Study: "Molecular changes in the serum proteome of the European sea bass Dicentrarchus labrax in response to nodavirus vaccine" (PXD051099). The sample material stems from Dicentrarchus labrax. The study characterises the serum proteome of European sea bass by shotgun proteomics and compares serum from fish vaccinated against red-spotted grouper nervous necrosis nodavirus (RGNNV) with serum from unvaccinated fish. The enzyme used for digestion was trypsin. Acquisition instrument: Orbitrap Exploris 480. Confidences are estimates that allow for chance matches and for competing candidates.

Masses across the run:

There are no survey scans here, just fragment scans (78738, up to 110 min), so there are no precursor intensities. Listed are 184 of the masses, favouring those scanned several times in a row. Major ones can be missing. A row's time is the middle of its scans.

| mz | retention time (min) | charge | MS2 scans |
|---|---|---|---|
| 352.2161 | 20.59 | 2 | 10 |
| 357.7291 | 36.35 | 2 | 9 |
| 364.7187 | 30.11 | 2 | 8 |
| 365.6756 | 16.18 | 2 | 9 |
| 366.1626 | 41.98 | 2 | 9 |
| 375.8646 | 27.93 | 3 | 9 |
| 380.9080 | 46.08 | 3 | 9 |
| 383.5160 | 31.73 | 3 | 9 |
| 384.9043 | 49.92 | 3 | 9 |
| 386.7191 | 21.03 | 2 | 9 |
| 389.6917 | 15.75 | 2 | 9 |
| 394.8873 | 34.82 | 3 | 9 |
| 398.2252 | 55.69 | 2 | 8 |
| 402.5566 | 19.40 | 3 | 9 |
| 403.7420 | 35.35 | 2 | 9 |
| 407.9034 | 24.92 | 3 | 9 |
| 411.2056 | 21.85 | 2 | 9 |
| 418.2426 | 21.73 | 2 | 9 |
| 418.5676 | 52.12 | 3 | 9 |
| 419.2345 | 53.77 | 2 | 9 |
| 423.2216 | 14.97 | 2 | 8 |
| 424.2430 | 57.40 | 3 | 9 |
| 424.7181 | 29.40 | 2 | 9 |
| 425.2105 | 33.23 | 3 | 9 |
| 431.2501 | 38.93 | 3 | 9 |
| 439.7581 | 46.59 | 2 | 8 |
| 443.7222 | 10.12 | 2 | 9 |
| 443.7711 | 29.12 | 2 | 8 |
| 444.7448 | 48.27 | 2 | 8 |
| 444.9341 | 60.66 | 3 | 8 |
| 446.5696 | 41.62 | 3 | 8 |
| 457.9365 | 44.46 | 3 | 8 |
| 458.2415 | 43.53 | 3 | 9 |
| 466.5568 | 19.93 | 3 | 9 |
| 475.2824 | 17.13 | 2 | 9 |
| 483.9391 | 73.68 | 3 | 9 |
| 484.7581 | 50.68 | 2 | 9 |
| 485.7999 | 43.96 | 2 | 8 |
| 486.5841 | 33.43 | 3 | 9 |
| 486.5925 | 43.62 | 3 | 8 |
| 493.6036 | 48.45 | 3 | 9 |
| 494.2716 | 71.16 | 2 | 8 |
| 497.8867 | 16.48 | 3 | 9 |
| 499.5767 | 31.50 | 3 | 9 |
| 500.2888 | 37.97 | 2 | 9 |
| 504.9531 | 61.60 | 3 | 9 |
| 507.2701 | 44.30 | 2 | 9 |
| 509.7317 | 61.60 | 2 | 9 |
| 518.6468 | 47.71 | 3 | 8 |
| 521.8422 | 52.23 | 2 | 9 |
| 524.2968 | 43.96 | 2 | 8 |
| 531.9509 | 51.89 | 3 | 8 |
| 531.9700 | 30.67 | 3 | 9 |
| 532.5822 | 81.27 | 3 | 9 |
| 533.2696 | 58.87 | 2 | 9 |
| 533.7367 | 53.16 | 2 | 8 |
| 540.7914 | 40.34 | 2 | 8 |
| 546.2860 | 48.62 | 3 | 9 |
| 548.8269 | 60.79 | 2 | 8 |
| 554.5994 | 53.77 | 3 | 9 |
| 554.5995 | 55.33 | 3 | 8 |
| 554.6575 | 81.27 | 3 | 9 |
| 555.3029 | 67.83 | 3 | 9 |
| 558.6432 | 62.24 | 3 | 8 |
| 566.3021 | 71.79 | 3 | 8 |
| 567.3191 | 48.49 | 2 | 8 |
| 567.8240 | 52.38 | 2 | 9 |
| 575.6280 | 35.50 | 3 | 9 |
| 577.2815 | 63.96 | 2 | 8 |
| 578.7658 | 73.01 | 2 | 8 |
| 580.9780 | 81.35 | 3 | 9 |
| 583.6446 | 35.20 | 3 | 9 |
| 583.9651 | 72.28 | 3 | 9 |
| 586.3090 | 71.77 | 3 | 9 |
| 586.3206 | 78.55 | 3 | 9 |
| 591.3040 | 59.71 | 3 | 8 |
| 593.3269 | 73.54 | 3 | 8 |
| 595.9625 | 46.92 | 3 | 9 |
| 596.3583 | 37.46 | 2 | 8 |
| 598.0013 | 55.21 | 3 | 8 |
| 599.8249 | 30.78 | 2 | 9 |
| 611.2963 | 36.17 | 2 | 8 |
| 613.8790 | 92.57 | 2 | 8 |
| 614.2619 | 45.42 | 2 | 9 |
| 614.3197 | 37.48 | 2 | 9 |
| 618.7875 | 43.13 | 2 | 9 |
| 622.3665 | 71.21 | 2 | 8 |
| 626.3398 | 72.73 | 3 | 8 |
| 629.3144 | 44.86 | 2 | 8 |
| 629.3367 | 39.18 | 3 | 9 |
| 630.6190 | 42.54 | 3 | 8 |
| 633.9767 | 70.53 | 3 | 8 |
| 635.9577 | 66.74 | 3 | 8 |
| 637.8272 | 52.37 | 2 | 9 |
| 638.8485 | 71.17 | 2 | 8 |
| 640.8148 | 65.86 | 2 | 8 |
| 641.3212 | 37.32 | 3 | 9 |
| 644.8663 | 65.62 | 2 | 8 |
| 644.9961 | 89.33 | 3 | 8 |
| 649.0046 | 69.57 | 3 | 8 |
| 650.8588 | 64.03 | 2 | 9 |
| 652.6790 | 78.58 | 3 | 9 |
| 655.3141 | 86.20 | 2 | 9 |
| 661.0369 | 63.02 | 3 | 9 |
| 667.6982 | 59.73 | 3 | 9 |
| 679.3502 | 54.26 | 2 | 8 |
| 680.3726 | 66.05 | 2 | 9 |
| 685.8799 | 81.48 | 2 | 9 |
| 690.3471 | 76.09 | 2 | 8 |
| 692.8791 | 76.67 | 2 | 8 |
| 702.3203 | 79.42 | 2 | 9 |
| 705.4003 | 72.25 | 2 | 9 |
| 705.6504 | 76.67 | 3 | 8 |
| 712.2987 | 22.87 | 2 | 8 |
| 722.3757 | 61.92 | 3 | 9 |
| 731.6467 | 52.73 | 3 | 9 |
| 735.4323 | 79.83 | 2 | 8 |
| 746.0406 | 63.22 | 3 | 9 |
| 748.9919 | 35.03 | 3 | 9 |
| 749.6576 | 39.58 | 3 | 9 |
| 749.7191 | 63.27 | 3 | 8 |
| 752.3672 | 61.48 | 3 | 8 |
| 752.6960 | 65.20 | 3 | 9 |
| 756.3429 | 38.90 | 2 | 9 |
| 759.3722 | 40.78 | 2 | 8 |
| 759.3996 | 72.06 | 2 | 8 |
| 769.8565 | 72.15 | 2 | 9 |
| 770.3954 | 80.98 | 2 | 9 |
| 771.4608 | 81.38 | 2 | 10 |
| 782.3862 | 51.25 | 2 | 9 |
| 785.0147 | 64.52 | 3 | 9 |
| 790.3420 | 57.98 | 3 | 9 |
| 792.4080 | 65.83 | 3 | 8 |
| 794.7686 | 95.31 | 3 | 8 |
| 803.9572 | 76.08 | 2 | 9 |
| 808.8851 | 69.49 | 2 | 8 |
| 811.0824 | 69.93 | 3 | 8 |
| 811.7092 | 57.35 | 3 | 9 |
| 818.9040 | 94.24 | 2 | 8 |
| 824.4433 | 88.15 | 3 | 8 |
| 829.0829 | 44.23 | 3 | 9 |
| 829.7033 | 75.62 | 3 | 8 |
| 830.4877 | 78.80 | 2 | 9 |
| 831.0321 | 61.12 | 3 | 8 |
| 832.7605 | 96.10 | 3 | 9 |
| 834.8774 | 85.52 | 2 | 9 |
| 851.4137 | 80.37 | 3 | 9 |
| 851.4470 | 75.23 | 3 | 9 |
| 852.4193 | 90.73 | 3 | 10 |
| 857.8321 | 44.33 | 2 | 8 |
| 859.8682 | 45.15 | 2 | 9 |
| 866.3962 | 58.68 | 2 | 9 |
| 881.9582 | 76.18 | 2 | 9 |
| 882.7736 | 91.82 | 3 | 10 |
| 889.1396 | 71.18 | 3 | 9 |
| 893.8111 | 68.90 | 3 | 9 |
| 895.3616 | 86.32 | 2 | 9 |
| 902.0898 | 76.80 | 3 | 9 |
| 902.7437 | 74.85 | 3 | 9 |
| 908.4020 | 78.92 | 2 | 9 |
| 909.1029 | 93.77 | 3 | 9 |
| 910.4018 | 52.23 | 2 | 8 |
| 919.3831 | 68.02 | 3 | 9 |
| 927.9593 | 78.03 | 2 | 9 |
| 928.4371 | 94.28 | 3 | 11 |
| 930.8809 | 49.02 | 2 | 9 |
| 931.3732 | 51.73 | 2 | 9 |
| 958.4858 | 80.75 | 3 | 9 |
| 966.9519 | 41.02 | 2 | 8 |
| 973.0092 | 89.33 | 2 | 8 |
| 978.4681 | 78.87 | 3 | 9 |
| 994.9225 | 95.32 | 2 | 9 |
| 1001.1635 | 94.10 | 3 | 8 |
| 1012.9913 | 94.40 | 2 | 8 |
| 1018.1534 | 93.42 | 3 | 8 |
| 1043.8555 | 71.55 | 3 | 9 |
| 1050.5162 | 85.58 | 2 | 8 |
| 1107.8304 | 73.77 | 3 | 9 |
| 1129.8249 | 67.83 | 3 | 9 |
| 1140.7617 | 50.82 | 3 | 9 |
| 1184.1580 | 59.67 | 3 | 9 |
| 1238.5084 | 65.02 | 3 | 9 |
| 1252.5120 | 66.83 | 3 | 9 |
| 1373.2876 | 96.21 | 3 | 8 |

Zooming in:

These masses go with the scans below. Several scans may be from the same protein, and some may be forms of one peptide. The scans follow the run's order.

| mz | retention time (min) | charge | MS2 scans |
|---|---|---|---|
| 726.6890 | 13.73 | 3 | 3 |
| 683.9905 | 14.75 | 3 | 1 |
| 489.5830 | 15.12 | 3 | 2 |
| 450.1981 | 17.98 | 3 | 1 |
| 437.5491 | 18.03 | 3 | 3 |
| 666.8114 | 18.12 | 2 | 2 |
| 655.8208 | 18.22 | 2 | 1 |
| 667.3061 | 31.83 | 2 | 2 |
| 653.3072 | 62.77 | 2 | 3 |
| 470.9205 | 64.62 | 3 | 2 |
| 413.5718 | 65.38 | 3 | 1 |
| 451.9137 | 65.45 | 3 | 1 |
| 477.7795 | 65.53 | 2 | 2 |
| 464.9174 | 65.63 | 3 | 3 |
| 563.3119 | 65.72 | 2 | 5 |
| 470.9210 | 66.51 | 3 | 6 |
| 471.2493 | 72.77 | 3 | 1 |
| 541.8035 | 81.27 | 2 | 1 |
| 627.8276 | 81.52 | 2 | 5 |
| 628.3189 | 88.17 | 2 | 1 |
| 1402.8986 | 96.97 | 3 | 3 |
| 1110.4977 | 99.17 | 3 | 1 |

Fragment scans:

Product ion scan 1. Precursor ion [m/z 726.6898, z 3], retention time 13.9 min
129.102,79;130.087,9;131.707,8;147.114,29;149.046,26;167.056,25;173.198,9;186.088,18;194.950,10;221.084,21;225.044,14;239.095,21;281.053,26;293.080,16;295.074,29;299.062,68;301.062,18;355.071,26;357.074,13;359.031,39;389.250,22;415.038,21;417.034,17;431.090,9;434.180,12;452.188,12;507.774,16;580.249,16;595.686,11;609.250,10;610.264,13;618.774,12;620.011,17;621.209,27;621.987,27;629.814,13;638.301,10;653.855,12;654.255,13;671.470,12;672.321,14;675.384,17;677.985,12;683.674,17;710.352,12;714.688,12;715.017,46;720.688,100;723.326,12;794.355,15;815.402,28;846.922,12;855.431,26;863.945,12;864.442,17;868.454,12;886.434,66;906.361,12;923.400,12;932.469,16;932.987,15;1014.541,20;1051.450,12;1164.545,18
What it could be: {"EGQHQDVEQLKASHSDNKK": 0.99}
Protein: Saxitoxin and tetrodotoxin-binding protein 1 (A0A8C4IPC3)
Ion assignments: 147.114 is y(1), 389.250 is y(3), 815.402 is y(7), 886.434 is y(8), 1014.541 is y(9), 507.774 is y(9)++, 863.945 is y(15)++, 932.469 is y(16)++, 621.987 is y(16)+++, 683.674 is y(18)+++, 452.188 is b(4), 580.249 is b(5), 794.355 is b(7), 923.400 is b(8), 1051.450 is b(9), 1164.545 is b(10), 129.102 is y(1)-H2O, 130.087 is y(1)-NH3, 710.352 is y(6)-H2O, 855.431 is y(15)-NH3++, 434.180 is b(4)-H2O, 906.361 is b(8)-NH3, 638.301 is b(11)-NH3++, 720.688 is precursor-H2O+++, 864.442 is y(15)++ M+1

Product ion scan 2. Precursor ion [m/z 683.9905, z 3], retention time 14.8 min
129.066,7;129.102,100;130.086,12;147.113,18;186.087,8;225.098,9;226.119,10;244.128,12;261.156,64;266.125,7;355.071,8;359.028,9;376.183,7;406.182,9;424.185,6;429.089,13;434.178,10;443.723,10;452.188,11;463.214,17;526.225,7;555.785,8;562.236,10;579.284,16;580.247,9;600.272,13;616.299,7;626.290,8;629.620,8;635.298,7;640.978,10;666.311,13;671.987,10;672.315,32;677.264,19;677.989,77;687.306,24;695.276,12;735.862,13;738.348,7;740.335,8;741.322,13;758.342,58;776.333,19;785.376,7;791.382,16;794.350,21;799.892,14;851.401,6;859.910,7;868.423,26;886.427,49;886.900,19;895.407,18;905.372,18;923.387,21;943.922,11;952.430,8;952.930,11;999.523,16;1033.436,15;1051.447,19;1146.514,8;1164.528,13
Against scan 1, this peptide measures about 128.10 Da lighter. Recurring here: that scan's b(4), b(5), b(7), b(8), b(9), b(10) and y(1). Shifted by that mass, divided by the ion's charge: scan 1's y(3) to 261.156 (y(2) here), y(7) to 687.306 (y(6) here), y(8) to 758.342 (y(7) here), y(9)++ to 443.723 (y(8)++ here), y(15)++ to 799.892 (y(14)++ here).
What it could be: {"EGQHQDVEQLKASHSDNK": 0.99}
Protein: Saxitoxin and tetrodotoxin-binding protein 1 (A0A8C4IPC3)
Ion assignments: 147.113 is y(1), 261.156 is y(2), 376.183 is y(3), 463.214 is y(4), 600.272 is y(5), 687.306 is y(6), 758.342 is y(7), 443.723 is y(8)++, 999.523 is y(9), 735.862 is y(13)++, 799.892 is y(14)++, 868.423 is y(15)++, 579.284 is y(15)+++, 640.978 is y(17)+++, 452.188 is b(4), 580.247 is b(5), 695.276 is b(6), 794.350 is b(7), 923.387 is b(8), 1051.447 is b(9), 526.225 is b(9)++, 1164.528 is b(10), 895.407 is b(16)++, 952.430 is b(17)++, 129.102 is y(1)-H2O, 130.086 is y(1)-NH3, 244.128 is y(2)-NH3, 740.335 is y(7)-H2O, 741.322 is y(7)-NH3, 555.785 is y(10)-NH3++, 791.382 is y(14)-NH3++, 859.910 is y(15)-NH3++, 434.178 is b(4)-H2O, 562.236 is b(5)-H2O, 677.264 is b(6)-H2O, 776.333 is b(7)-H2O, 905.372 is b(8)-H2O, 1033.436 is b(9)-H2O, 1146.514 is b(10)-H2O, 785.376 is b(14)-H2O++, 886.900 is b(16)-NH3++, 943.922 is b(17)-NH3++, 677.989 is precursor-H2O+++, 186.087 is GQ internal, 225.098 is SH internal, 266.125 is QH internal, 952.930 is b(17)++ M+1

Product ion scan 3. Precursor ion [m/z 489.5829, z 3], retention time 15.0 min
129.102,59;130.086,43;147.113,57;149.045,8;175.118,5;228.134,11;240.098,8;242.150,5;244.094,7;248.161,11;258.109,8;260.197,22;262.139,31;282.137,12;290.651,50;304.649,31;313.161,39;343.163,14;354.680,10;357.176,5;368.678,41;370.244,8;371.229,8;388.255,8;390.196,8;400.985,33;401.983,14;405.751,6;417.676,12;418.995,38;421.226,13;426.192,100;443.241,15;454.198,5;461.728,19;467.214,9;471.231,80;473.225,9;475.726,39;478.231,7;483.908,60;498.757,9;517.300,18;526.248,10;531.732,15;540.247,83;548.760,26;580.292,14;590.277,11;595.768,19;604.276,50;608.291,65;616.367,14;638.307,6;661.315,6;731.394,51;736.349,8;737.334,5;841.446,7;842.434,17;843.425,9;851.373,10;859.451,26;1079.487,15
What it could be: {"REGQHQDVEQLK": 0.99}
Protein: Saxitoxin and tetrodotoxin-binding protein 1 (A0A8C4IPC3)
Ion assignments: 147.113 is y(1), 260.197 is y(2), 388.255 is y(3), 517.300 is y(4), 616.367 is y(5), 731.394 is y(6), 859.451 is y(7), 498.757 is y(8)++, 471.231 is b(4), 608.291 is b(5), 304.649 is b(5)++, 736.349 is b(6), 368.678 is b(6)++, 851.373 is b(7), 426.192 is b(7)++, 475.726 is b(8)++, 1079.487 is b(9), 540.247 is b(9)++, 604.276 is b(10)++, 129.102 is y(1)-H2O, 130.086 is y(1)-NH3, 370.244 is y(3)-H2O, 371.229 is y(3)-NH3, 841.446 is y(7)-H2O, 842.434 is y(7)-NH3, 421.226 is y(7)-H2O++, 590.277 is b(5)-H2O, 417.676 is b(7)-NH3++, 467.214 is b(8)-NH3++, 531.732 is b(9)-NH3++, 595.768 is b(10)-NH3++, 580.292 is a(5), 483.908 is precursor-NH3+++, 240.098 is EQ-H2O internal, 242.150 is QL internal, 244.094 is QD internal, 258.109 is EQ internal, 343.163 is QDV internal, 357.176 is VEQ internal

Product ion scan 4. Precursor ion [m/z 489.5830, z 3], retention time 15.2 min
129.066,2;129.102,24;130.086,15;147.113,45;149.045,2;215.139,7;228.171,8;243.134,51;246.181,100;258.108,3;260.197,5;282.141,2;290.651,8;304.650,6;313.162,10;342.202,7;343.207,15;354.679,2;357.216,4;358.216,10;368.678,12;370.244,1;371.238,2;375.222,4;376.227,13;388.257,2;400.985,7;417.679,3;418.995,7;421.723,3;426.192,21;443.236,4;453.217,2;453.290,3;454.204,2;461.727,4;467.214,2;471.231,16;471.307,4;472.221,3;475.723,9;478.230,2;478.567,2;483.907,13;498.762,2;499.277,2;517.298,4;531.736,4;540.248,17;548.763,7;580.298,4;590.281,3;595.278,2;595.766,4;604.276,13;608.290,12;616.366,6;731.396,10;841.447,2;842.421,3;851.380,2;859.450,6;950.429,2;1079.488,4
The same precursor as scan 3 and at about the same time. Shared peaks include that scan's y(1), y(2), y(3), y(4), y(5), y(6), y(7) and y(8)++.
What it could be: {"REGQHQDVEQLK": 0.99}
Protein: Saxitoxin and tetrodotoxin-binding protein 1 (A0A8C4IPC3)
Ion assignments: 147.113 is y(1), 260.197 is y(2), 388.257 is y(3), 517.298 is y(4), 616.366 is y(5), 731.396 is y(6), 859.450 is y(7), 498.762 is y(8)++, 471.231 is b(4), 608.290 is b(5), 304.650 is b(5)++, 368.678 is b(6)++, 851.380 is b(7), 426.192 is b(7)++, 475.723 is b(8)++, 1079.488 is b(9), 540.248 is b(9)++, 604.276 is b(10)++, 129.102 is y(1)-H2O, 130.086 is y(1)-NH3, 370.244 is y(3)-H2O, 841.447 is y(7)-H2O, 842.421 is y(7)-NH3, 453.217 is b(4)-H2O, 454.204 is b(4)-NH3, 590.281 is b(5)-H2O, 417.679 is b(7)-NH3++, 467.214 is b(8)-NH3++, 531.736 is b(9)-NH3++, 595.278 is b(10)-H2O++, 595.766 is b(10)-NH3++, 443.236 is a(4), 580.298 is a(5), 483.907 is precursor-NH3+++, 258.108 is EQ internal

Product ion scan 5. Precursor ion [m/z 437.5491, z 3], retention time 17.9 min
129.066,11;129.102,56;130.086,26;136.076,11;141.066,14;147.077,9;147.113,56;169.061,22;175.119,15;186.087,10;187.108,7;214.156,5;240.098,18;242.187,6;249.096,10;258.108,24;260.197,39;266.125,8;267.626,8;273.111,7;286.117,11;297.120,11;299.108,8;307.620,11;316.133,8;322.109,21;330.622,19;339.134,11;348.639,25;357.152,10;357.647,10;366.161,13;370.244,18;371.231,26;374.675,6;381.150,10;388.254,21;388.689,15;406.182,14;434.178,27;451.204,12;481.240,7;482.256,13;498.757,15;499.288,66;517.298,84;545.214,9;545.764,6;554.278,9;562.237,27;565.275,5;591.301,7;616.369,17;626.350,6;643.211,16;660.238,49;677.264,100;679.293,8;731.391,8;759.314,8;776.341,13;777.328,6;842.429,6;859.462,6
Against scan 3, this peptide measures about 156.10 Da lighter. The peaks in common include scan 3's y(1), y(2), y(3), y(4), y(5), y(6), y(7) and y(8)++.
What it could be: {"EGQHQDVEQLK": 0.99}
Protein: Saxitoxin and tetrodotoxin-binding protein 1 (A0A8C4IPC3)
Ion assignments: 147.113 is y(1), 260.197 is y(2), 388.254 is y(3), 517.298 is y(4), 616.369 is y(5), 731.391 is y(6), 859.462 is y(7), 498.757 is y(8)++, 591.301 is y(10)++, 129.102 is y(1)-H2O, 130.086 is y(1)-NH3, 242.187 is y(2)-H2O, 370.244 is y(3)-H2O, 371.231 is y(3)-NH3, 499.288 is y(4)-H2O, 842.429 is y(7)-NH3, 554.278 is y(9)-NH3++, 169.061 is b(2)-H2O, 297.120 is b(3)-H2O, 434.178 is b(4)-H2O, 562.237 is b(5)-H2O, 677.264 is b(6)-H2O, 339.134 is b(6)-H2O++, 776.341 is b(7)-H2O, 777.328 is b(7)-NH3, 186.087 is GQ internal, 240.098 is EQ-H2O internal, 258.108 is EQ internal, 266.125 is QH internal, 381.150 is HQD internal, 451.204 is GQHQ internal

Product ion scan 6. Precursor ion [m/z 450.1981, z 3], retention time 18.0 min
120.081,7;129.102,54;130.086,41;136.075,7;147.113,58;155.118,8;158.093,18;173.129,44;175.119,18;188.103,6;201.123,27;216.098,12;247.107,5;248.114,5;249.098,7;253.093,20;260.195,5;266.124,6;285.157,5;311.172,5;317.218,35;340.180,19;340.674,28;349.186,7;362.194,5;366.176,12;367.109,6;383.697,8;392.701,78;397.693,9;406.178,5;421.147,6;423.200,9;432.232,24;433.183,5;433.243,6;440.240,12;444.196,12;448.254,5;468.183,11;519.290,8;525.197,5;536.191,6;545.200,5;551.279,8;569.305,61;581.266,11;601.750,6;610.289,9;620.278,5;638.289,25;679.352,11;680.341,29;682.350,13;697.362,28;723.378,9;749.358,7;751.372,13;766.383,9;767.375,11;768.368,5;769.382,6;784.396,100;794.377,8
What it could be: no confident match

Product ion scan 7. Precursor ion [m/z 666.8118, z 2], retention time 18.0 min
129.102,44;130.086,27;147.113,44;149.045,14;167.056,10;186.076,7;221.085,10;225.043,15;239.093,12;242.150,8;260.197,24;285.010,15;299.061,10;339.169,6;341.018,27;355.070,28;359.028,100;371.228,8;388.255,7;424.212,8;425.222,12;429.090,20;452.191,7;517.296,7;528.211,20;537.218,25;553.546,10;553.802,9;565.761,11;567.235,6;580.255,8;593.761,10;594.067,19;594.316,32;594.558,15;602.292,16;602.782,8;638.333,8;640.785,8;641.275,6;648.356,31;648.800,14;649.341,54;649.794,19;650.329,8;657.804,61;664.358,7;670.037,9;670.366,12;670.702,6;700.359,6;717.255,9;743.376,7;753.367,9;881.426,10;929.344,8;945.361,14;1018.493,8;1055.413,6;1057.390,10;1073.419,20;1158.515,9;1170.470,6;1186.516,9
Compared with scan 5, the neutral mass is about 21.98 Da heavier. Recurring here: scan 5's y(1), y(2), y(3) and y(4). Moved by the same mass, divided by the ion's charge: that scan's y(6) to 753.367, y(7) to 881.426, y(10)++ to 602.292.
What it could be: {"EGQHQDVEQLK with a sodium ion in place of a proton (+21.982 Da); the site is not settled": 0.90}
Protein: Saxitoxin and tetrodotoxin-binding protein 1 (A0A8C4IPC3)
Ion assignments: 147.113 is y(1), 260.197 is y(2), 388.255 is y(3), 517.296 is y(4), 753.367 is y(6), 881.426 is y(7), 1018.493 is y(8), 602.292 is y(10)++, 452.191 is b(4), 580.255 is b(5), 717.255 is b(6), 945.361 is b(8), 1073.419 is b(9), 537.218 is b(9)++, 1186.516 is b(10), 593.761 is b(10)++, 129.102 is y(1)-H2O, 130.086 is y(1)-NH3, 371.228 is y(3)-NH3, 1055.413 is b(9)-H2O, 528.211 is b(9)-H2O++, 1158.515 is a(10), 657.804 is precursor-H2O++

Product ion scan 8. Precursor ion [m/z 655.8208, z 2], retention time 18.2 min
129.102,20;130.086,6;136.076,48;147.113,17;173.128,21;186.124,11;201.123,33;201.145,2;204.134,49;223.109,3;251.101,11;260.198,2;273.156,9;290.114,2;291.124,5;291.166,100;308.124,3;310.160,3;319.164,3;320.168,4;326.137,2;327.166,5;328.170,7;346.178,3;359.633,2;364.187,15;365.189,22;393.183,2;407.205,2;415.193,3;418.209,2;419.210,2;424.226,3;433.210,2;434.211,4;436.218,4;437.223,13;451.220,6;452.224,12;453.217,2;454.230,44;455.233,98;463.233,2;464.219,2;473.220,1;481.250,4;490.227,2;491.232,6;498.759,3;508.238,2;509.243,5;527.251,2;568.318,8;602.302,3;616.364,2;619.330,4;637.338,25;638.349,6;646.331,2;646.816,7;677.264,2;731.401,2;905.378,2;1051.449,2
Same neutral mass as scan 5, in a different charge state and at about the same time. Shared peaks include scan 5's y(1), y(2), y(5), y(6) and y(8)++.
What it could be: {"EGQHQDVEQLK": 0.90}
Protein: Saxitoxin and tetrodotoxin-binding protein 1 (A0A8C4IPC3)
Ion assignments: 147.113 is y(1), 260.198 is y(2), 616.364 is y(5), 731.401 is y(6), 498.759 is y(8)++, 1051.449 is b(9), 129.102 is y(1)-H2O, 130.086 is y(1)-NH3, 677.264 is b(6)-H2O, 905.378 is b(8)-H2O, 646.816 is precursor-H2O++

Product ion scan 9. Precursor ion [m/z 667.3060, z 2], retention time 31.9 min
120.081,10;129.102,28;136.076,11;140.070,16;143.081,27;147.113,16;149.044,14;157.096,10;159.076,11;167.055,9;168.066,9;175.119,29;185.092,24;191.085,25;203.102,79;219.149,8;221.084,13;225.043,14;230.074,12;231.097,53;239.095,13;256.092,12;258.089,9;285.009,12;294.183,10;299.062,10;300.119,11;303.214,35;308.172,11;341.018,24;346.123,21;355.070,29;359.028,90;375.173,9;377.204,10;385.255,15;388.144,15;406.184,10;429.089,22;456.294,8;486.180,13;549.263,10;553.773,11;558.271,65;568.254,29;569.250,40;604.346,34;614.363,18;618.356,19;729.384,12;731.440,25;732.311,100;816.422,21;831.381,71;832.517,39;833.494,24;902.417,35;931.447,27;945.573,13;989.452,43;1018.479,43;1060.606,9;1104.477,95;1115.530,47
What it could be: {"SMPSDSDSAAPLR": 0.99}
Protein: Saxitoxin and tetrodotoxin-binding protein 1 (A0A8C4IPC3)
Ion assignments: 175.119 is y(1), 385.255 is y(3), 456.294 is y(4), 614.363 is y(6), 729.384 is y(7), 816.422 is y(8), 931.447 is y(9), 1018.479 is y(10), 1115.530 is y(11), 558.271 is y(11)++, 549.263 is y(11)-H2O++, 191.085 is a(2)

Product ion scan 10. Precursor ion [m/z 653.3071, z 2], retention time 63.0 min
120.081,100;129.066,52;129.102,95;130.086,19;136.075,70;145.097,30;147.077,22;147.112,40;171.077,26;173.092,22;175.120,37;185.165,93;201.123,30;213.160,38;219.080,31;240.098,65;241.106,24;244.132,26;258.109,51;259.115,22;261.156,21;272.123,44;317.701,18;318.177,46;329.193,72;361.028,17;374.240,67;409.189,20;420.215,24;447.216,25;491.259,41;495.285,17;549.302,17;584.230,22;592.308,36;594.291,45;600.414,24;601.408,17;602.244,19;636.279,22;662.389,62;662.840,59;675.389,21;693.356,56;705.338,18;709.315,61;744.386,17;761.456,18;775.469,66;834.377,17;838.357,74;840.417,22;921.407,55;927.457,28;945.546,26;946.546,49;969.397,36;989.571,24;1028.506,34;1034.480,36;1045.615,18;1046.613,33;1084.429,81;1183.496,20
What it could be: {"DGVLSEFNDPGR": 0.99}
Protein: Saxitoxin and tetrodotoxin-binding protein 1 (A0A8C4IPC3)
Ion assignments: 175.120 is y(1), 329.193 is y(3), 705.338 is y(6), 834.377 is y(7), 921.407 is y(8), 1034.480 is y(9), 272.123 is b(3), 244.132 is a(3), 120.081 is Imm-F
Likely also present: KKYELLVDMEDFEGNK (3+, m/z 653.32): 147.112 is y(1), 261.156 is y(2), 318.177 is y(3), 549.302 is b(4), 594.291 is y(5), 662.389 is b(5), 709.315 is y(6), 775.469 is b(6), 838.357 is y(7), 969.397 is y(8), 989.571 is b(8), 1084.429 is y(9), 1183.496 is y(10)

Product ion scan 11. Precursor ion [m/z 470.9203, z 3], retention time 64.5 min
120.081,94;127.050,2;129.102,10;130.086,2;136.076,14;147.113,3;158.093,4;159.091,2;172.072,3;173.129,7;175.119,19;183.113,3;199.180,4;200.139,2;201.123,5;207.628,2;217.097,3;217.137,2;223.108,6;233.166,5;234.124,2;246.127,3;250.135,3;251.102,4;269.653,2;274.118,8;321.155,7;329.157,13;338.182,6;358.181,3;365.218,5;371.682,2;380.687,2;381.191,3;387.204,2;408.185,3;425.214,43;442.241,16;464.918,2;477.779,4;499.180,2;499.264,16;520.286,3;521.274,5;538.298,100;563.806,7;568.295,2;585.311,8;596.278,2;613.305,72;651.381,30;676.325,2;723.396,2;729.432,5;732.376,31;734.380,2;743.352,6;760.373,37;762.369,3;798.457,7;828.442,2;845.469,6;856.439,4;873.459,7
What it could be: {"RGDIGNFLLSYR": 0.99}
Protein: Saxitoxin and tetrodotoxin-binding protein 1 (A0A8C4IPC3)
Ion assignments: 175.119 is y(1), 338.182 is y(2), 425.214 is y(3), 538.298 is y(4), 269.653 is y(4)++, 651.381 is y(5), 798.457 is y(6), 329.157 is b(3), 442.241 is b(4), 499.264 is b(5), 250.135 is b(5)++, 613.305 is b(6), 760.373 is b(7), 380.687 is b(7)++, 873.459 is b(8), 158.093 is y(1)-NH3, 321.155 is y(2)-NH3, 408.185 is y(3)-NH3, 520.286 is y(4)-H2O, 521.274 is y(4)-NH3, 596.278 is b(6)-NH3, 743.352 is b(7)-NH3, 371.682 is b(7)-H2O++, 856.439 is b(8)-NH3, 585.311 is a(6), 732.376 is a(7), 464.918 is precursor-H2O+++, 172.072 is GN internal, 173.129 is LS-CO internal, 183.113 is LS-H2O internal, 201.123 is LS internal, 223.108 is SY-CO internal, 251.102 is SY internal, 120.081 is Imm-F, 136.076 is Imm-Y

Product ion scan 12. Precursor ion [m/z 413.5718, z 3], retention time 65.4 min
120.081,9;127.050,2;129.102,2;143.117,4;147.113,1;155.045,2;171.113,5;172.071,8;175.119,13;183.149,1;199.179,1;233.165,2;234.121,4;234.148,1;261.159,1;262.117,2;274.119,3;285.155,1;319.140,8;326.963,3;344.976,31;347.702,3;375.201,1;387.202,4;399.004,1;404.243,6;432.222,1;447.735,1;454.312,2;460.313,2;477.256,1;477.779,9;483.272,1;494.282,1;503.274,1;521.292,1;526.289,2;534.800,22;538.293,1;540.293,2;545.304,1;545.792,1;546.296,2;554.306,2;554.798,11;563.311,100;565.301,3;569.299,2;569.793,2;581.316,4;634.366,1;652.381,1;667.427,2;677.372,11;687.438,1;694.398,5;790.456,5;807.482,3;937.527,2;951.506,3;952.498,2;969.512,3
What it could be: {"IGNFLLSYRR": 0.99}
Protein: Saxitoxin and tetrodotoxin-binding protein 1 (A0A8C4IPC3)
Ion assignments: 175.119 is y(1), 494.282 is y(3), 581.316 is y(4), 694.398 is y(5), 347.702 is y(5)++, 807.482 is y(6), 404.243 is y(6)++, 477.779 is y(7)++, 534.800 is y(8)++, 563.311 is y(9)++, 171.113 is b(2), 285.155 is b(3), 432.222 is b(4), 545.304 is b(5), 477.256 is y(3)-NH3, 677.372 is y(5)-NH3, 790.456 is y(6)-NH3, 937.527 is y(7)-NH3, 526.289 is y(8)-NH3++, 554.306 is y(9)-H2O++, 554.798 is y(9)-NH3++, 143.117 is a(2), 172.071 is GN internal, 233.165 is FL-CO internal, 234.121 is NF-CO internal, 261.159 is FL internal, 262.117 is NF internal, 319.140 is GNF internal, 375.201 is NFL internal, 120.081 is Imm-F

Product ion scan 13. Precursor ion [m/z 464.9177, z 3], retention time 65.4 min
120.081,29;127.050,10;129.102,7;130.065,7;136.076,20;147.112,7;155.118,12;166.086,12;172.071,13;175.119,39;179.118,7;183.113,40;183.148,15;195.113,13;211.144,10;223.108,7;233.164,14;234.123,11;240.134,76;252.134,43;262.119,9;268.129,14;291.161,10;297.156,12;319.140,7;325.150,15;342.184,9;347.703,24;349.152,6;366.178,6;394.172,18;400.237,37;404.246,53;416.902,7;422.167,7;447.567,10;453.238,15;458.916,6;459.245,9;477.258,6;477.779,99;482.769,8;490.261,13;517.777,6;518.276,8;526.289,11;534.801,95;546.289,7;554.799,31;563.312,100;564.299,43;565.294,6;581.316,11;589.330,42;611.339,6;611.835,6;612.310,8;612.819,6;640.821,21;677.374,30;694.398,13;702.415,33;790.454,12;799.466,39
Relative to scan 12, the neutral mass is about 154.04 Da heavier. The peaks in common include that scan's y(1), y(4), y(5), y(5)++, y(6)++, y(7)++, y(8)++ and y(9)++. Moved by the same mass: that scan's b(2) to 325.150 (b(4) here).
What it could be: {"GD(-18.01)IGNFLLSYRR": 0.85}
Protein: Saxitoxin and tetrodotoxin-binding protein 1 (A0A8C4IPC3)
Ion assignments: 175.119 is y(1), 581.316 is y(4), 291.161 is y(4)++, 694.398 is y(5), 347.703 is y(5)++, 404.246 is y(6)++, 477.779 is y(7)++, 534.801 is y(8)++, 563.312 is y(9)++, 268.129 is b(3), 325.150 is b(4), 477.258 is y(3)-NH3, 677.374 is y(5)-NH3, 790.454 is y(6)-NH3, 526.289 is y(8)-NH3++, 554.799 is y(9)-NH3++, 611.339 is y(10)-NH3++, 422.167 is b(5)-NH3, 127.050 is a(2), 240.134 is a(3), 297.156 is a(4), 458.916 is precursor-H2O+++, 459.245 is precursor-NH3+++, 172.071 is GN internal, 234.123 is NF-CO internal, 262.119 is NF internal, 319.140 is GNF internal, 120.081 is Imm-F, 136.076 is Imm-Y, 611.835 is y(10)-NH3++ M+1

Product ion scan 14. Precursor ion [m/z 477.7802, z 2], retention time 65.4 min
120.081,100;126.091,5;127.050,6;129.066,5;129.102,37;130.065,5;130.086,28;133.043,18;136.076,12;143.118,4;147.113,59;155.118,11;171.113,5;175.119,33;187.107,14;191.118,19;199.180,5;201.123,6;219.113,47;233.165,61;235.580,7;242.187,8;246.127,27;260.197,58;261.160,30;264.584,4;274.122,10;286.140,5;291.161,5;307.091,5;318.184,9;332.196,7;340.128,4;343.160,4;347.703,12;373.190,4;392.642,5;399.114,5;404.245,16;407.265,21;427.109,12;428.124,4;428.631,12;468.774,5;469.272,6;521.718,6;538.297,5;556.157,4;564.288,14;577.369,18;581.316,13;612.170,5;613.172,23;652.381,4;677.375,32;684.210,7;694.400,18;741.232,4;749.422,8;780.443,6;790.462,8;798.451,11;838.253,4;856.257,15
Against scan 12, the neutral mass is about 284.15 Da lighter. The peaks in common include scan 12's y(1), y(4), y(5), y(5)++ and y(6)++. Shifted by that mass: that scan's b(5) to 261.160 (b(2) here).
What it could be: {"FLLSYRR": 0.95}
Protein: Saxitoxin and tetrodotoxin-binding protein 1 (A0A8C4IPC3)
Ion assignments: 175.119 is y(1), 581.316 is y(4), 291.161 is y(4)++, 694.400 is y(5), 347.703 is y(5)++, 404.245 is y(6)++, 261.160 is b(2), 780.443 is b(6), 564.288 is y(4)-NH3, 677.375 is y(5)-NH3, 790.462 is y(6)-NH3, 233.165 is a(2), 468.774 is precursor-H2O++, 120.081 is Imm-F, 136.076 is Imm-Y

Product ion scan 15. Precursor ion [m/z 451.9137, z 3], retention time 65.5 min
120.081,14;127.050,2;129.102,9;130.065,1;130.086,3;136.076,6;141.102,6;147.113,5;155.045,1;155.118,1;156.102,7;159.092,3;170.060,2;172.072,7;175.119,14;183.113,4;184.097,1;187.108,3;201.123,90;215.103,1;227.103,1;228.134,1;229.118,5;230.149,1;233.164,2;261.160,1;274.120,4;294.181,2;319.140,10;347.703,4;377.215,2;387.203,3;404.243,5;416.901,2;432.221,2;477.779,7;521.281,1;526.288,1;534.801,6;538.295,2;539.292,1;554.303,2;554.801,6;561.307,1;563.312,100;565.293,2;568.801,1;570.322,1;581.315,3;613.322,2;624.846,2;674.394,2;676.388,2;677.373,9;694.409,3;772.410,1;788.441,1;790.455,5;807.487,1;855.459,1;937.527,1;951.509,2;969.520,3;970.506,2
Compared with scan 12, the neutral mass is about 115.03 Da heavier. The peaks in common include that scan's y(1), y(4), y(5)++, y(6), y(6)++, y(7)++, y(8)++ and y(9)++.
What it could be: {"DIGNFLLSYRR": 0.99}
Protein: Saxitoxin and tetrodotoxin-binding protein 1 (A0A8C4IPC3)
Ion assignments: 175.119 is y(1), 581.315 is y(4), 347.703 is y(5)++, 807.487 is y(6), 404.243 is y(6)++, 477.779 is y(7)++, 534.801 is y(8)++, 563.312 is y(9)++, 229.118 is b(2), 676.388 is y(5)-H2O, 677.373 is y(5)-NH3, 790.455 is y(6)-NH3, 937.527 is y(7)-NH3, 526.288 is y(8)-NH3++, 554.303 is y(9)-H2O++, 554.801 is y(9)-NH3++, 201.123 is a(2), 172.072 is GN internal, 233.164 is FL-CO internal, 261.160 is FL internal, 319.140 is GNF internal, 432.221 is IGNF internal, 120.081 is Imm-F, 136.076 is Imm-Y

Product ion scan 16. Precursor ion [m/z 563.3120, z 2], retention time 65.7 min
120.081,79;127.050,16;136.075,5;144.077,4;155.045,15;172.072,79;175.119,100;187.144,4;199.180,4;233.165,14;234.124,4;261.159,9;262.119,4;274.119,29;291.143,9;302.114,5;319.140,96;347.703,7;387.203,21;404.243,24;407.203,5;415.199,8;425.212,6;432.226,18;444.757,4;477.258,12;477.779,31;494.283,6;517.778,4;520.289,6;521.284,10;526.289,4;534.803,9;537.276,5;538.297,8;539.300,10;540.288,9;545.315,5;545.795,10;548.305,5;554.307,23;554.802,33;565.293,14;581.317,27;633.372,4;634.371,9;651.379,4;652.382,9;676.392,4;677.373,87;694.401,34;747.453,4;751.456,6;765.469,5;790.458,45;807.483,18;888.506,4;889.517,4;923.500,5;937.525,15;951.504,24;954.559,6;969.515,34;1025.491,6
Relative to scan 12, this peptide measures about 113.08 Da lighter. Recurring here: scan 12's y(3), y(4), y(5), y(5)++, y(6), y(6)++, y(7)++ and y(8)++. Moved by the same mass: scan 12's b(3) to 172.072 (b(2) here), b(4) to 319.140 (b(3) here), b(5) to 432.226 (b(4) here).
What it could be: {"GNFLLSYRR": 0.99}
Protein: Saxitoxin and tetrodotoxin-binding protein 1 (A0A8C4IPC3)
Ion assignments: 175.119 is y(1), 494.283 is y(3), 581.317 is y(4), 694.401 is y(5), 347.703 is y(5)++, 807.483 is y(6), 404.243 is y(6)++, 954.559 is y(7), 477.779 is y(7)++, 534.803 is y(8)++, 172.072 is b(2), 319.140 is b(3), 432.226 is b(4), 951.504 is b(8), 477.258 is y(3)-NH3, 676.392 is y(5)-H2O, 677.373 is y(5)-NH3, 790.458 is y(6)-NH3, 937.525 is y(7)-NH3, 526.289 is y(8)-NH3++, 155.045 is b(2)-NH3, 302.114 is b(3)-NH3, 415.199 is b(4)-NH3, 144.077 is a(2), 291.143 is a(3), 554.307 is precursor-H2O++, 554.802 is precursor-NH3++, 233.165 is FL-CO internal, 234.124 is NF-CO internal, 261.159 is FL internal, 262.119 is NF internal, 407.203 is SYR internal, 520.289 is LSYR internal, 120.081 is Imm-F, 136.075 is Imm-Y

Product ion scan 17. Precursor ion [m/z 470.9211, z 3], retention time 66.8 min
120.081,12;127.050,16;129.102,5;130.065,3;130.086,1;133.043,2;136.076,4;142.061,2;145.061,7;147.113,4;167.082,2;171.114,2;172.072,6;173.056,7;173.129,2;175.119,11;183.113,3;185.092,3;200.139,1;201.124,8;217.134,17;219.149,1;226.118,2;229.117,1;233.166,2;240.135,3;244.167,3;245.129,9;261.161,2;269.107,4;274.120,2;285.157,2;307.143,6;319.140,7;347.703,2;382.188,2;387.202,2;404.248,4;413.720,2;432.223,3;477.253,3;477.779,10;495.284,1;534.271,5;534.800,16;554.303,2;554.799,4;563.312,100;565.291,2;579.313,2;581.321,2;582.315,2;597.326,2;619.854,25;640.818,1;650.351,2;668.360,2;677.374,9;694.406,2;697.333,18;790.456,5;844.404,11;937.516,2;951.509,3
Relative to scan 13, this peptide measures about 18.01 Da heavier. Recurring here: that scan's y(1), y(4), y(5), y(5)++, y(6)++, y(7)++, y(8)++ and y(9)++.
What it could be: {"GDIGNFLLSYRR": 0.99}
Protein: Saxitoxin and tetrodotoxin-binding protein 1 (A0A8C4IPC3)
Ion assignments: 175.119 is y(1), 581.321 is y(4), 694.406 is y(5), 347.703 is y(5)++, 404.248 is y(6)++, 477.779 is y(7)++, 534.800 is y(8)++, 563.312 is y(9)++, 619.854 is y(10)++, 677.374 is y(11)++, 173.056 is b(2), 477.253 is y(3)-NH3, 790.456 is y(6)-NH3, 937.516 is y(7)-NH3, 554.303 is y(9)-H2O++, 554.799 is y(9)-NH3++, 668.360 is y(11)-H2O++, 145.061 is a(2), 171.114 is IG internal, 172.072 is GN internal, 173.129 is LS-CO internal, 183.113 is LS-H2O internal, 201.124 is LS internal, 229.117 is DI internal, 233.166 is FL-CO internal, 261.161 is FL internal, 285.157 is IGN internal, 319.140 is GNF internal, 432.223 is IGNF internal, 120.081 is Imm-F, 136.076 is Imm-Y

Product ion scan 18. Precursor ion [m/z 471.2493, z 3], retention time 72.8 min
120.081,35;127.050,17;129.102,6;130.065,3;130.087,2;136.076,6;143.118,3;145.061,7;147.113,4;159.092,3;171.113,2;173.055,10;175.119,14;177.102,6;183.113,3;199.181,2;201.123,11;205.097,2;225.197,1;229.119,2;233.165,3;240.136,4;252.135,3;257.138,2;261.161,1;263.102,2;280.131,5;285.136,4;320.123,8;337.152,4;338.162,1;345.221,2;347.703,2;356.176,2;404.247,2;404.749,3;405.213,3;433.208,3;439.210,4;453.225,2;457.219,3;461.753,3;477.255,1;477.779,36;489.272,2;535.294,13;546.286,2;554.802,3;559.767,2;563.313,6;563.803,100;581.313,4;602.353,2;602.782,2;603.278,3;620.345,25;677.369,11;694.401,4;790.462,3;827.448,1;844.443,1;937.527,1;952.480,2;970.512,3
Against scan 17, this peptide measures about 0.98 Da heavier. The peaks in common include scan 17's b(2), y(1), y(4), y(5), y(5)++, y(6)++ and y(7)++. Shifted by that mass, divided by the ion's charge: that scan's y(8)++ to 535.294, y(9)++ to 563.803, y(10)++ to 620.345.
What it could be: {"GDIGN(+0.98)FLLSYRR": 0.99}
Protein: Saxitoxin and tetrodotoxin-binding protein 1 (A0A8C4IPC3)
Ion assignments: 175.119 is y(1), 581.313 is y(4), 694.401 is y(5), 347.703 is y(5)++, 404.247 is y(6)++, 477.779 is y(7)++, 535.294 is y(8)++, 563.803 is y(9)++, 620.345 is y(10)++, 173.055 is b(2), 477.255 is y(3)-NH3, 677.369 is y(5)-NH3, 790.462 is y(6)-NH3, 937.527 is y(7)-NH3, 554.802 is y(9)-H2O++, 145.061 is a(2), 143.118 is IG-CO internal, 171.113 is IG internal, 183.113 is LS-H2O internal, 201.123 is LS internal, 229.119 is DI internal, 233.165 is FL-CO internal, 261.161 is FL internal, 263.102 is N(+0.98)F internal, 320.123 is GN(+0.98)F internal, 433.208 is IGN(+0.98)F internal, 489.272 is N(+0.98)FLL internal, 120.081 is Imm-F, 136.076 is Imm-Y

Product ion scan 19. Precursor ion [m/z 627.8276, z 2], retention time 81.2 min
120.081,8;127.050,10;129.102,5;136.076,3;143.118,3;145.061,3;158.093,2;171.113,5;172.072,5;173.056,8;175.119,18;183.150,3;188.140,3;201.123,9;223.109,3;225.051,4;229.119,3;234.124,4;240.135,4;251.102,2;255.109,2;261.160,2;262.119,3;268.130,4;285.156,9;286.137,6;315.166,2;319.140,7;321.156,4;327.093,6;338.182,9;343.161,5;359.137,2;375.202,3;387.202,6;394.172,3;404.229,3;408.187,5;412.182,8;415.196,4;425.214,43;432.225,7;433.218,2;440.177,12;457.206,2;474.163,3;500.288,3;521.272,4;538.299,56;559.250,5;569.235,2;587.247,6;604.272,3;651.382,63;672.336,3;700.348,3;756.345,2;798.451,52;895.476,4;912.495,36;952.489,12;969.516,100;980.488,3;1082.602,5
Relative to scan 11, the neutral mass is about 156.10 Da lighter. The peaks in common include that scan's y(1), y(2), y(3), y(4), y(5) and y(6). Shifted by that mass: that scan's b(3) to 173.056 (b(2) here), b(4) to 286.137 (b(3) here), b(5) to 343.161 (b(4) here), b(6) to 457.206 (b(5) here), b(7) to 604.272 (b(6) here).
What it could be: {"GDIGNFLLSYR": 0.99}
Protein: Saxitoxin and tetrodotoxin-binding protein 1 (A0A8C4IPC3)
Ion assignments: 175.119 is y(1), 338.182 is y(2), 425.214 is y(3), 538.299 is y(4), 651.382 is y(5), 798.451 is y(6), 912.495 is y(7), 969.516 is y(8), 1082.602 is y(9), 173.056 is b(2), 286.137 is b(3), 343.161 is b(4), 457.206 is b(5), 604.272 is b(6), 158.093 is y(1)-NH3, 321.156 is y(2)-NH3, 408.187 is y(3)-NH3, 521.272 is y(4)-NH3, 952.489 is y(8)-NH3, 268.130 is b(3)-H2O, 440.177 is b(5)-NH3, 587.247 is b(6)-NH3, 145.061 is a(2), 315.166 is a(4), 143.118 is IG-CO internal, 171.113 is IG internal, 172.072 is GN internal, 201.123 is LS internal, 223.109 is SY-CO internal, 229.119 is DI internal, 234.124 is NF-CO internal, 251.102 is SY internal, 261.160 is FL internal, 262.119 is NF internal, 285.156 is IGN internal, 319.140 is GNF internal, 375.202 is NFL internal, 432.225 is IGNF internal, 120.081 is Imm-F, 136.076 is Imm-Y

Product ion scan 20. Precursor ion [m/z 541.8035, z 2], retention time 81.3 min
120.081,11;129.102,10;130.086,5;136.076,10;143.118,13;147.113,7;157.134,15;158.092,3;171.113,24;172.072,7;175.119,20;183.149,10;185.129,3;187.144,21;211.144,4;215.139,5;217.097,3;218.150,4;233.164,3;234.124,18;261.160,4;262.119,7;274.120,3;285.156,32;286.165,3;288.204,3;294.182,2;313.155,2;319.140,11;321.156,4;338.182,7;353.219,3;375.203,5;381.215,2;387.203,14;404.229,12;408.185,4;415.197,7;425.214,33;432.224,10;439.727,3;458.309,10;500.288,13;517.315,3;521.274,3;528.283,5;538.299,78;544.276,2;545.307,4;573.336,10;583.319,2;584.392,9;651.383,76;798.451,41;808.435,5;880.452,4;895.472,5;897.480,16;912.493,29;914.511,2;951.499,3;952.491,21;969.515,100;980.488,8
Relative to scan 12, the neutral mass is about 156.10 Da lighter. The peaks in common include that scan's b(2), b(3), b(4), b(5) and y(1). Moved by the same mass: that scan's y(3) to 338.182 (y(2) here), y(4) to 425.214 (y(3) here), y(5) to 538.299 (y(4) here), y(6) to 651.383 (y(5) here).
What it could be: {"IGNFLLSYR": 0.99}
Protein: Saxitoxin and tetrodotoxin-binding protein 1 (A0A8C4IPC3)
Ion assignments: 175.119 is y(1), 338.182 is y(2), 425.214 is y(3), 538.299 is y(4), 651.383 is y(5), 798.451 is y(6), 912.493 is y(7), 969.515 is y(8), 171.113 is b(2), 285.156 is b(3), 432.224 is b(4), 545.307 is b(5), 158.092 is y(1)-NH3, 321.156 is y(2)-NH3, 408.185 is y(3)-NH3, 521.274 is y(4)-NH3, 895.472 is y(7)-NH3, 951.499 is y(8)-H2O, 952.491 is y(8)-NH3, 415.197 is b(4)-NH3, 528.283 is b(5)-NH3, 143.118 is a(2), 404.229 is a(4), 517.315 is a(5), 172.072 is GN internal, 233.164 is FL-CO internal, 234.124 is NF-CO internal, 261.160 is FL internal, 262.119 is NF internal, 319.140 is GNF internal, 375.203 is NFL internal, 120.081 is Imm-F, 136.076 is Imm-Y

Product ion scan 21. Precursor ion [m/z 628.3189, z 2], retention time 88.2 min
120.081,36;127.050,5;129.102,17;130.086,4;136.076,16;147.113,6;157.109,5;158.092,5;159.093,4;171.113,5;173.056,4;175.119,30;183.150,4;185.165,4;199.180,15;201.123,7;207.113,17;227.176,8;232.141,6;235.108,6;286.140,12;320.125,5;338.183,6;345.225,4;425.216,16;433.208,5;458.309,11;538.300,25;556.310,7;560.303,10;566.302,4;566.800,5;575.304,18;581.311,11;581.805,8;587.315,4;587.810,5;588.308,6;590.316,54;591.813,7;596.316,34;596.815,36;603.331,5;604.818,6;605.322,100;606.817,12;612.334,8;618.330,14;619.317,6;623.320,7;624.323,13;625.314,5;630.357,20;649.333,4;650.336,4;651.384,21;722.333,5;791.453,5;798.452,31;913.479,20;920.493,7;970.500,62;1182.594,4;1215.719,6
Compared with scan 19, the neutral mass is about 0.98 Da heavier. The peaks in common include that scan's b(2), b(3), y(1), y(2), y(3), y(4), y(5) and y(6). Moved by the same mass: scan 19's y(7) to 913.479, y(8) to 970.500.
What it could be: {"GDIGN(+0.98)FLLSYR": 0.99}
Protein: Saxitoxin and tetrodotoxin-binding protein 1 (A0A8C4IPC3)
Ion assignments: 175.119 is y(1), 338.183 is y(2), 425.216 is y(3), 538.300 is y(4), 651.384 is y(5), 798.452 is y(6), 913.479 is y(7), 970.500 is y(8), 173.056 is b(2), 286.140 is b(3), 157.109 is y(1)-H2O, 158.092 is y(1)-NH3, 619.317 is precursor-H2O++, 320.125 is GN(+0.98)F internal, 433.208 is IGN(+0.98)F internal, 120.081 is Imm-F, 136.076 is Imm-Y

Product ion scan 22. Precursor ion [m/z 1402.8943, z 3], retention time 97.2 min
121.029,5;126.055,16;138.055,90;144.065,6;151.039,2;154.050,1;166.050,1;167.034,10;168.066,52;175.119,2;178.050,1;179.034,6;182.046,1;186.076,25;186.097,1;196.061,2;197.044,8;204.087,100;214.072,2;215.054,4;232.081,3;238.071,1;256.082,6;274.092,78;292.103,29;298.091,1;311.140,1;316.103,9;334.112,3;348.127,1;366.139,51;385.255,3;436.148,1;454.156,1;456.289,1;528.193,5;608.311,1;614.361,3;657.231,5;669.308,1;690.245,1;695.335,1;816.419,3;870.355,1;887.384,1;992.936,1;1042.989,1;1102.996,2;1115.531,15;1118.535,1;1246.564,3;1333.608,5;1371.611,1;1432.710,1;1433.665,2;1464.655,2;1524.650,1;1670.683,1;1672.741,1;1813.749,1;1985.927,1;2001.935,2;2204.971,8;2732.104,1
What it could be: unidentified

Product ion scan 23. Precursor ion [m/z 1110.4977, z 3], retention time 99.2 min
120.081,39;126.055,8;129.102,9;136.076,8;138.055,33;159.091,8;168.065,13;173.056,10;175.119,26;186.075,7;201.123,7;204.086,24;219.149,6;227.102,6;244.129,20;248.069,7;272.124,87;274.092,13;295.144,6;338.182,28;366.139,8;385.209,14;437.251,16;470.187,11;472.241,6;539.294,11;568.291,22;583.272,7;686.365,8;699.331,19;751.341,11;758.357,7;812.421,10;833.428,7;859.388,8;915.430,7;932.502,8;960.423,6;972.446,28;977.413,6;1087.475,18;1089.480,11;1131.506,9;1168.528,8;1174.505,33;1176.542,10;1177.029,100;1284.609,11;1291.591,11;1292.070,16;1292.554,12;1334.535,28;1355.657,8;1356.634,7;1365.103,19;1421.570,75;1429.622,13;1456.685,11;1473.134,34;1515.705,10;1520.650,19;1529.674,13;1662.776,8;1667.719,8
What it could be: {"DGVLSEFNDPGRVEFFVSC(+57.02)SDC(+57.02)LMMVYR": 0.99}
Protein: Saxitoxin and tetrodotoxin-binding protein 1 (A0A8C4IPC3)
Ion assignments: 175.119 is y(1), 338.182 is y(2), 437.251 is y(3), 568.291 is y(4), 699.331 is y(5), 812.421 is y(6), 972.446 is y(7), 1087.475 is y(8), 1174.505 is y(9), 1334.535 is y(10), 1421.570 is y(11), 1520.650 is y(12), 1667.719 is y(13), 1177.029 is y(19)++, 1365.103 is y(22)++, 1429.622 is y(23)++, 1473.134 is y(24)++, 1529.674 is y(25)++, 173.056 is b(2), 272.124 is b(3), 385.209 is b(4), 472.241 is b(5), 977.413 is b(9), 1515.705 is b(14), 758.357 is b(14)++, 1662.776 is b(15), 1168.528 is y(19)-NH3++, 583.272 is b(6)-H2O, 244.129 is a(3), 201.123 is LS internal, 248.069 is SC(+57.02) internal, 295.144 is FF internal, 539.294 is PGRVE internal, 686.365 is PGRVEF internal, 120.081 is Imm-F, 136.076 is Imm-Y

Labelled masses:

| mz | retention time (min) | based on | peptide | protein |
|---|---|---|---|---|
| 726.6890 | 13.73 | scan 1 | EGQHQDVEQLKASHSDNKK | Saxitoxin and tetrodotoxin-binding protein 1 (A0A8C4IPC3) |
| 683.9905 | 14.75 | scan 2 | EGQHQDVEQLKASHSDNK | Saxitoxin and tetrodotoxin-binding protein 1 (A0A8C4IPC3) |
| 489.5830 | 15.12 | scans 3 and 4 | REGQHQDVEQLK | Saxitoxin and tetrodotoxin-binding protein 1 (A0A8C4IPC3) |
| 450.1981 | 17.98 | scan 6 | not assigned | - |
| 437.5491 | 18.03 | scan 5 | EGQHQDVEQLK | Saxitoxin and tetrodotoxin-binding protein 1 (A0A8C4IPC3) |
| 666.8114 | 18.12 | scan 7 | EGQHQDVEQLK, carrying a sodium ion in place of a proton (+21.982 Da) at an undetermined site | Saxitoxin and tetrodotoxin-binding protein 1 (A0A8C4IPC3) |
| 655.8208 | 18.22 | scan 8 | EGQHQDVEQLK | Saxitoxin and tetrodotoxin-binding protein 1 (A0A8C4IPC3) |
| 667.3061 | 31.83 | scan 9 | SMPSDSDSAAPLR | Saxitoxin and tetrodotoxin-binding protein 1 (A0A8C4IPC3) |
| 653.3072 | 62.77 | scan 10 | DGVLSEFNDPGR | Saxitoxin and tetrodotoxin-binding protein 1 (A0A8C4IPC3) |
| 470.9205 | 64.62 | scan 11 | RGDIGNFLLSYR | Saxitoxin and tetrodotoxin-binding protein 1 (A0A8C4IPC3) |
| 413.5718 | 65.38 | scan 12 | IGNFLLSYRR | Saxitoxin and tetrodotoxin-binding protein 1 (A0A8C4IPC3) |
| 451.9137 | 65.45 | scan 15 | DIGNFLLSYRR | Saxitoxin and tetrodotoxin-binding protein 1 (A0A8C4IPC3) |
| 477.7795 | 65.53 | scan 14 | FLLSYRR | Saxitoxin and tetrodotoxin-binding protein 1 (A0A8C4IPC3) |
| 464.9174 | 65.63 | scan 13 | GD(-18.01)IGNFLLSYRR | Saxitoxin and tetrodotoxin-binding protein 1 (A0A8C4IPC3) |
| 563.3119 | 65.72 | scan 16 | GNFLLSYRR | Saxitoxin and tetrodotoxin-binding protein 1 (A0A8C4IPC3) |
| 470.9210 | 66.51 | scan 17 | GDIGNFLLSYRR | Saxitoxin and tetrodotoxin-binding protein 1 (A0A8C4IPC3) |
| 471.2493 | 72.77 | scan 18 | GDIGN(+0.98)FLLSYRR | Saxitoxin and tetrodotoxin-binding protein 1 (A0A8C4IPC3) |
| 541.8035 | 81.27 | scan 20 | IGNFLLSYR | Saxitoxin and tetrodotoxin-binding protein 1 (A0A8C4IPC3) |
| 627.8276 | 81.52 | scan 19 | GDIGNFLLSYR | Saxitoxin and tetrodotoxin-binding protein 1 (A0A8C4IPC3) |
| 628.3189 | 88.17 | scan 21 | GDIGN(+0.98)FLLSYR | Saxitoxin and tetrodotoxin-binding protein 1 (A0A8C4IPC3) |
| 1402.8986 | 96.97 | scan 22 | not assigned | - |
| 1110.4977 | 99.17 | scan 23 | DGVLSEFNDPGRVEFFVSC(+57.02)SDC(+57.02)LMMVYR | Saxitoxin and tetrodotoxin-binding protein 1 (A0A8C4IPC3) |

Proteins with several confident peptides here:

- Scans 1, 2, 3, 4, 5, 7, 8, 9, 10, 11, 12, 13, 14, 15, 16, 17, 18, 19, 20, 21 and 23: 15 peptides of Saxitoxin and tetrodotoxin-binding protein 1 (A0A8C4IPC3). These scans cover residues 94-106 and 114-172 of its 212 residues.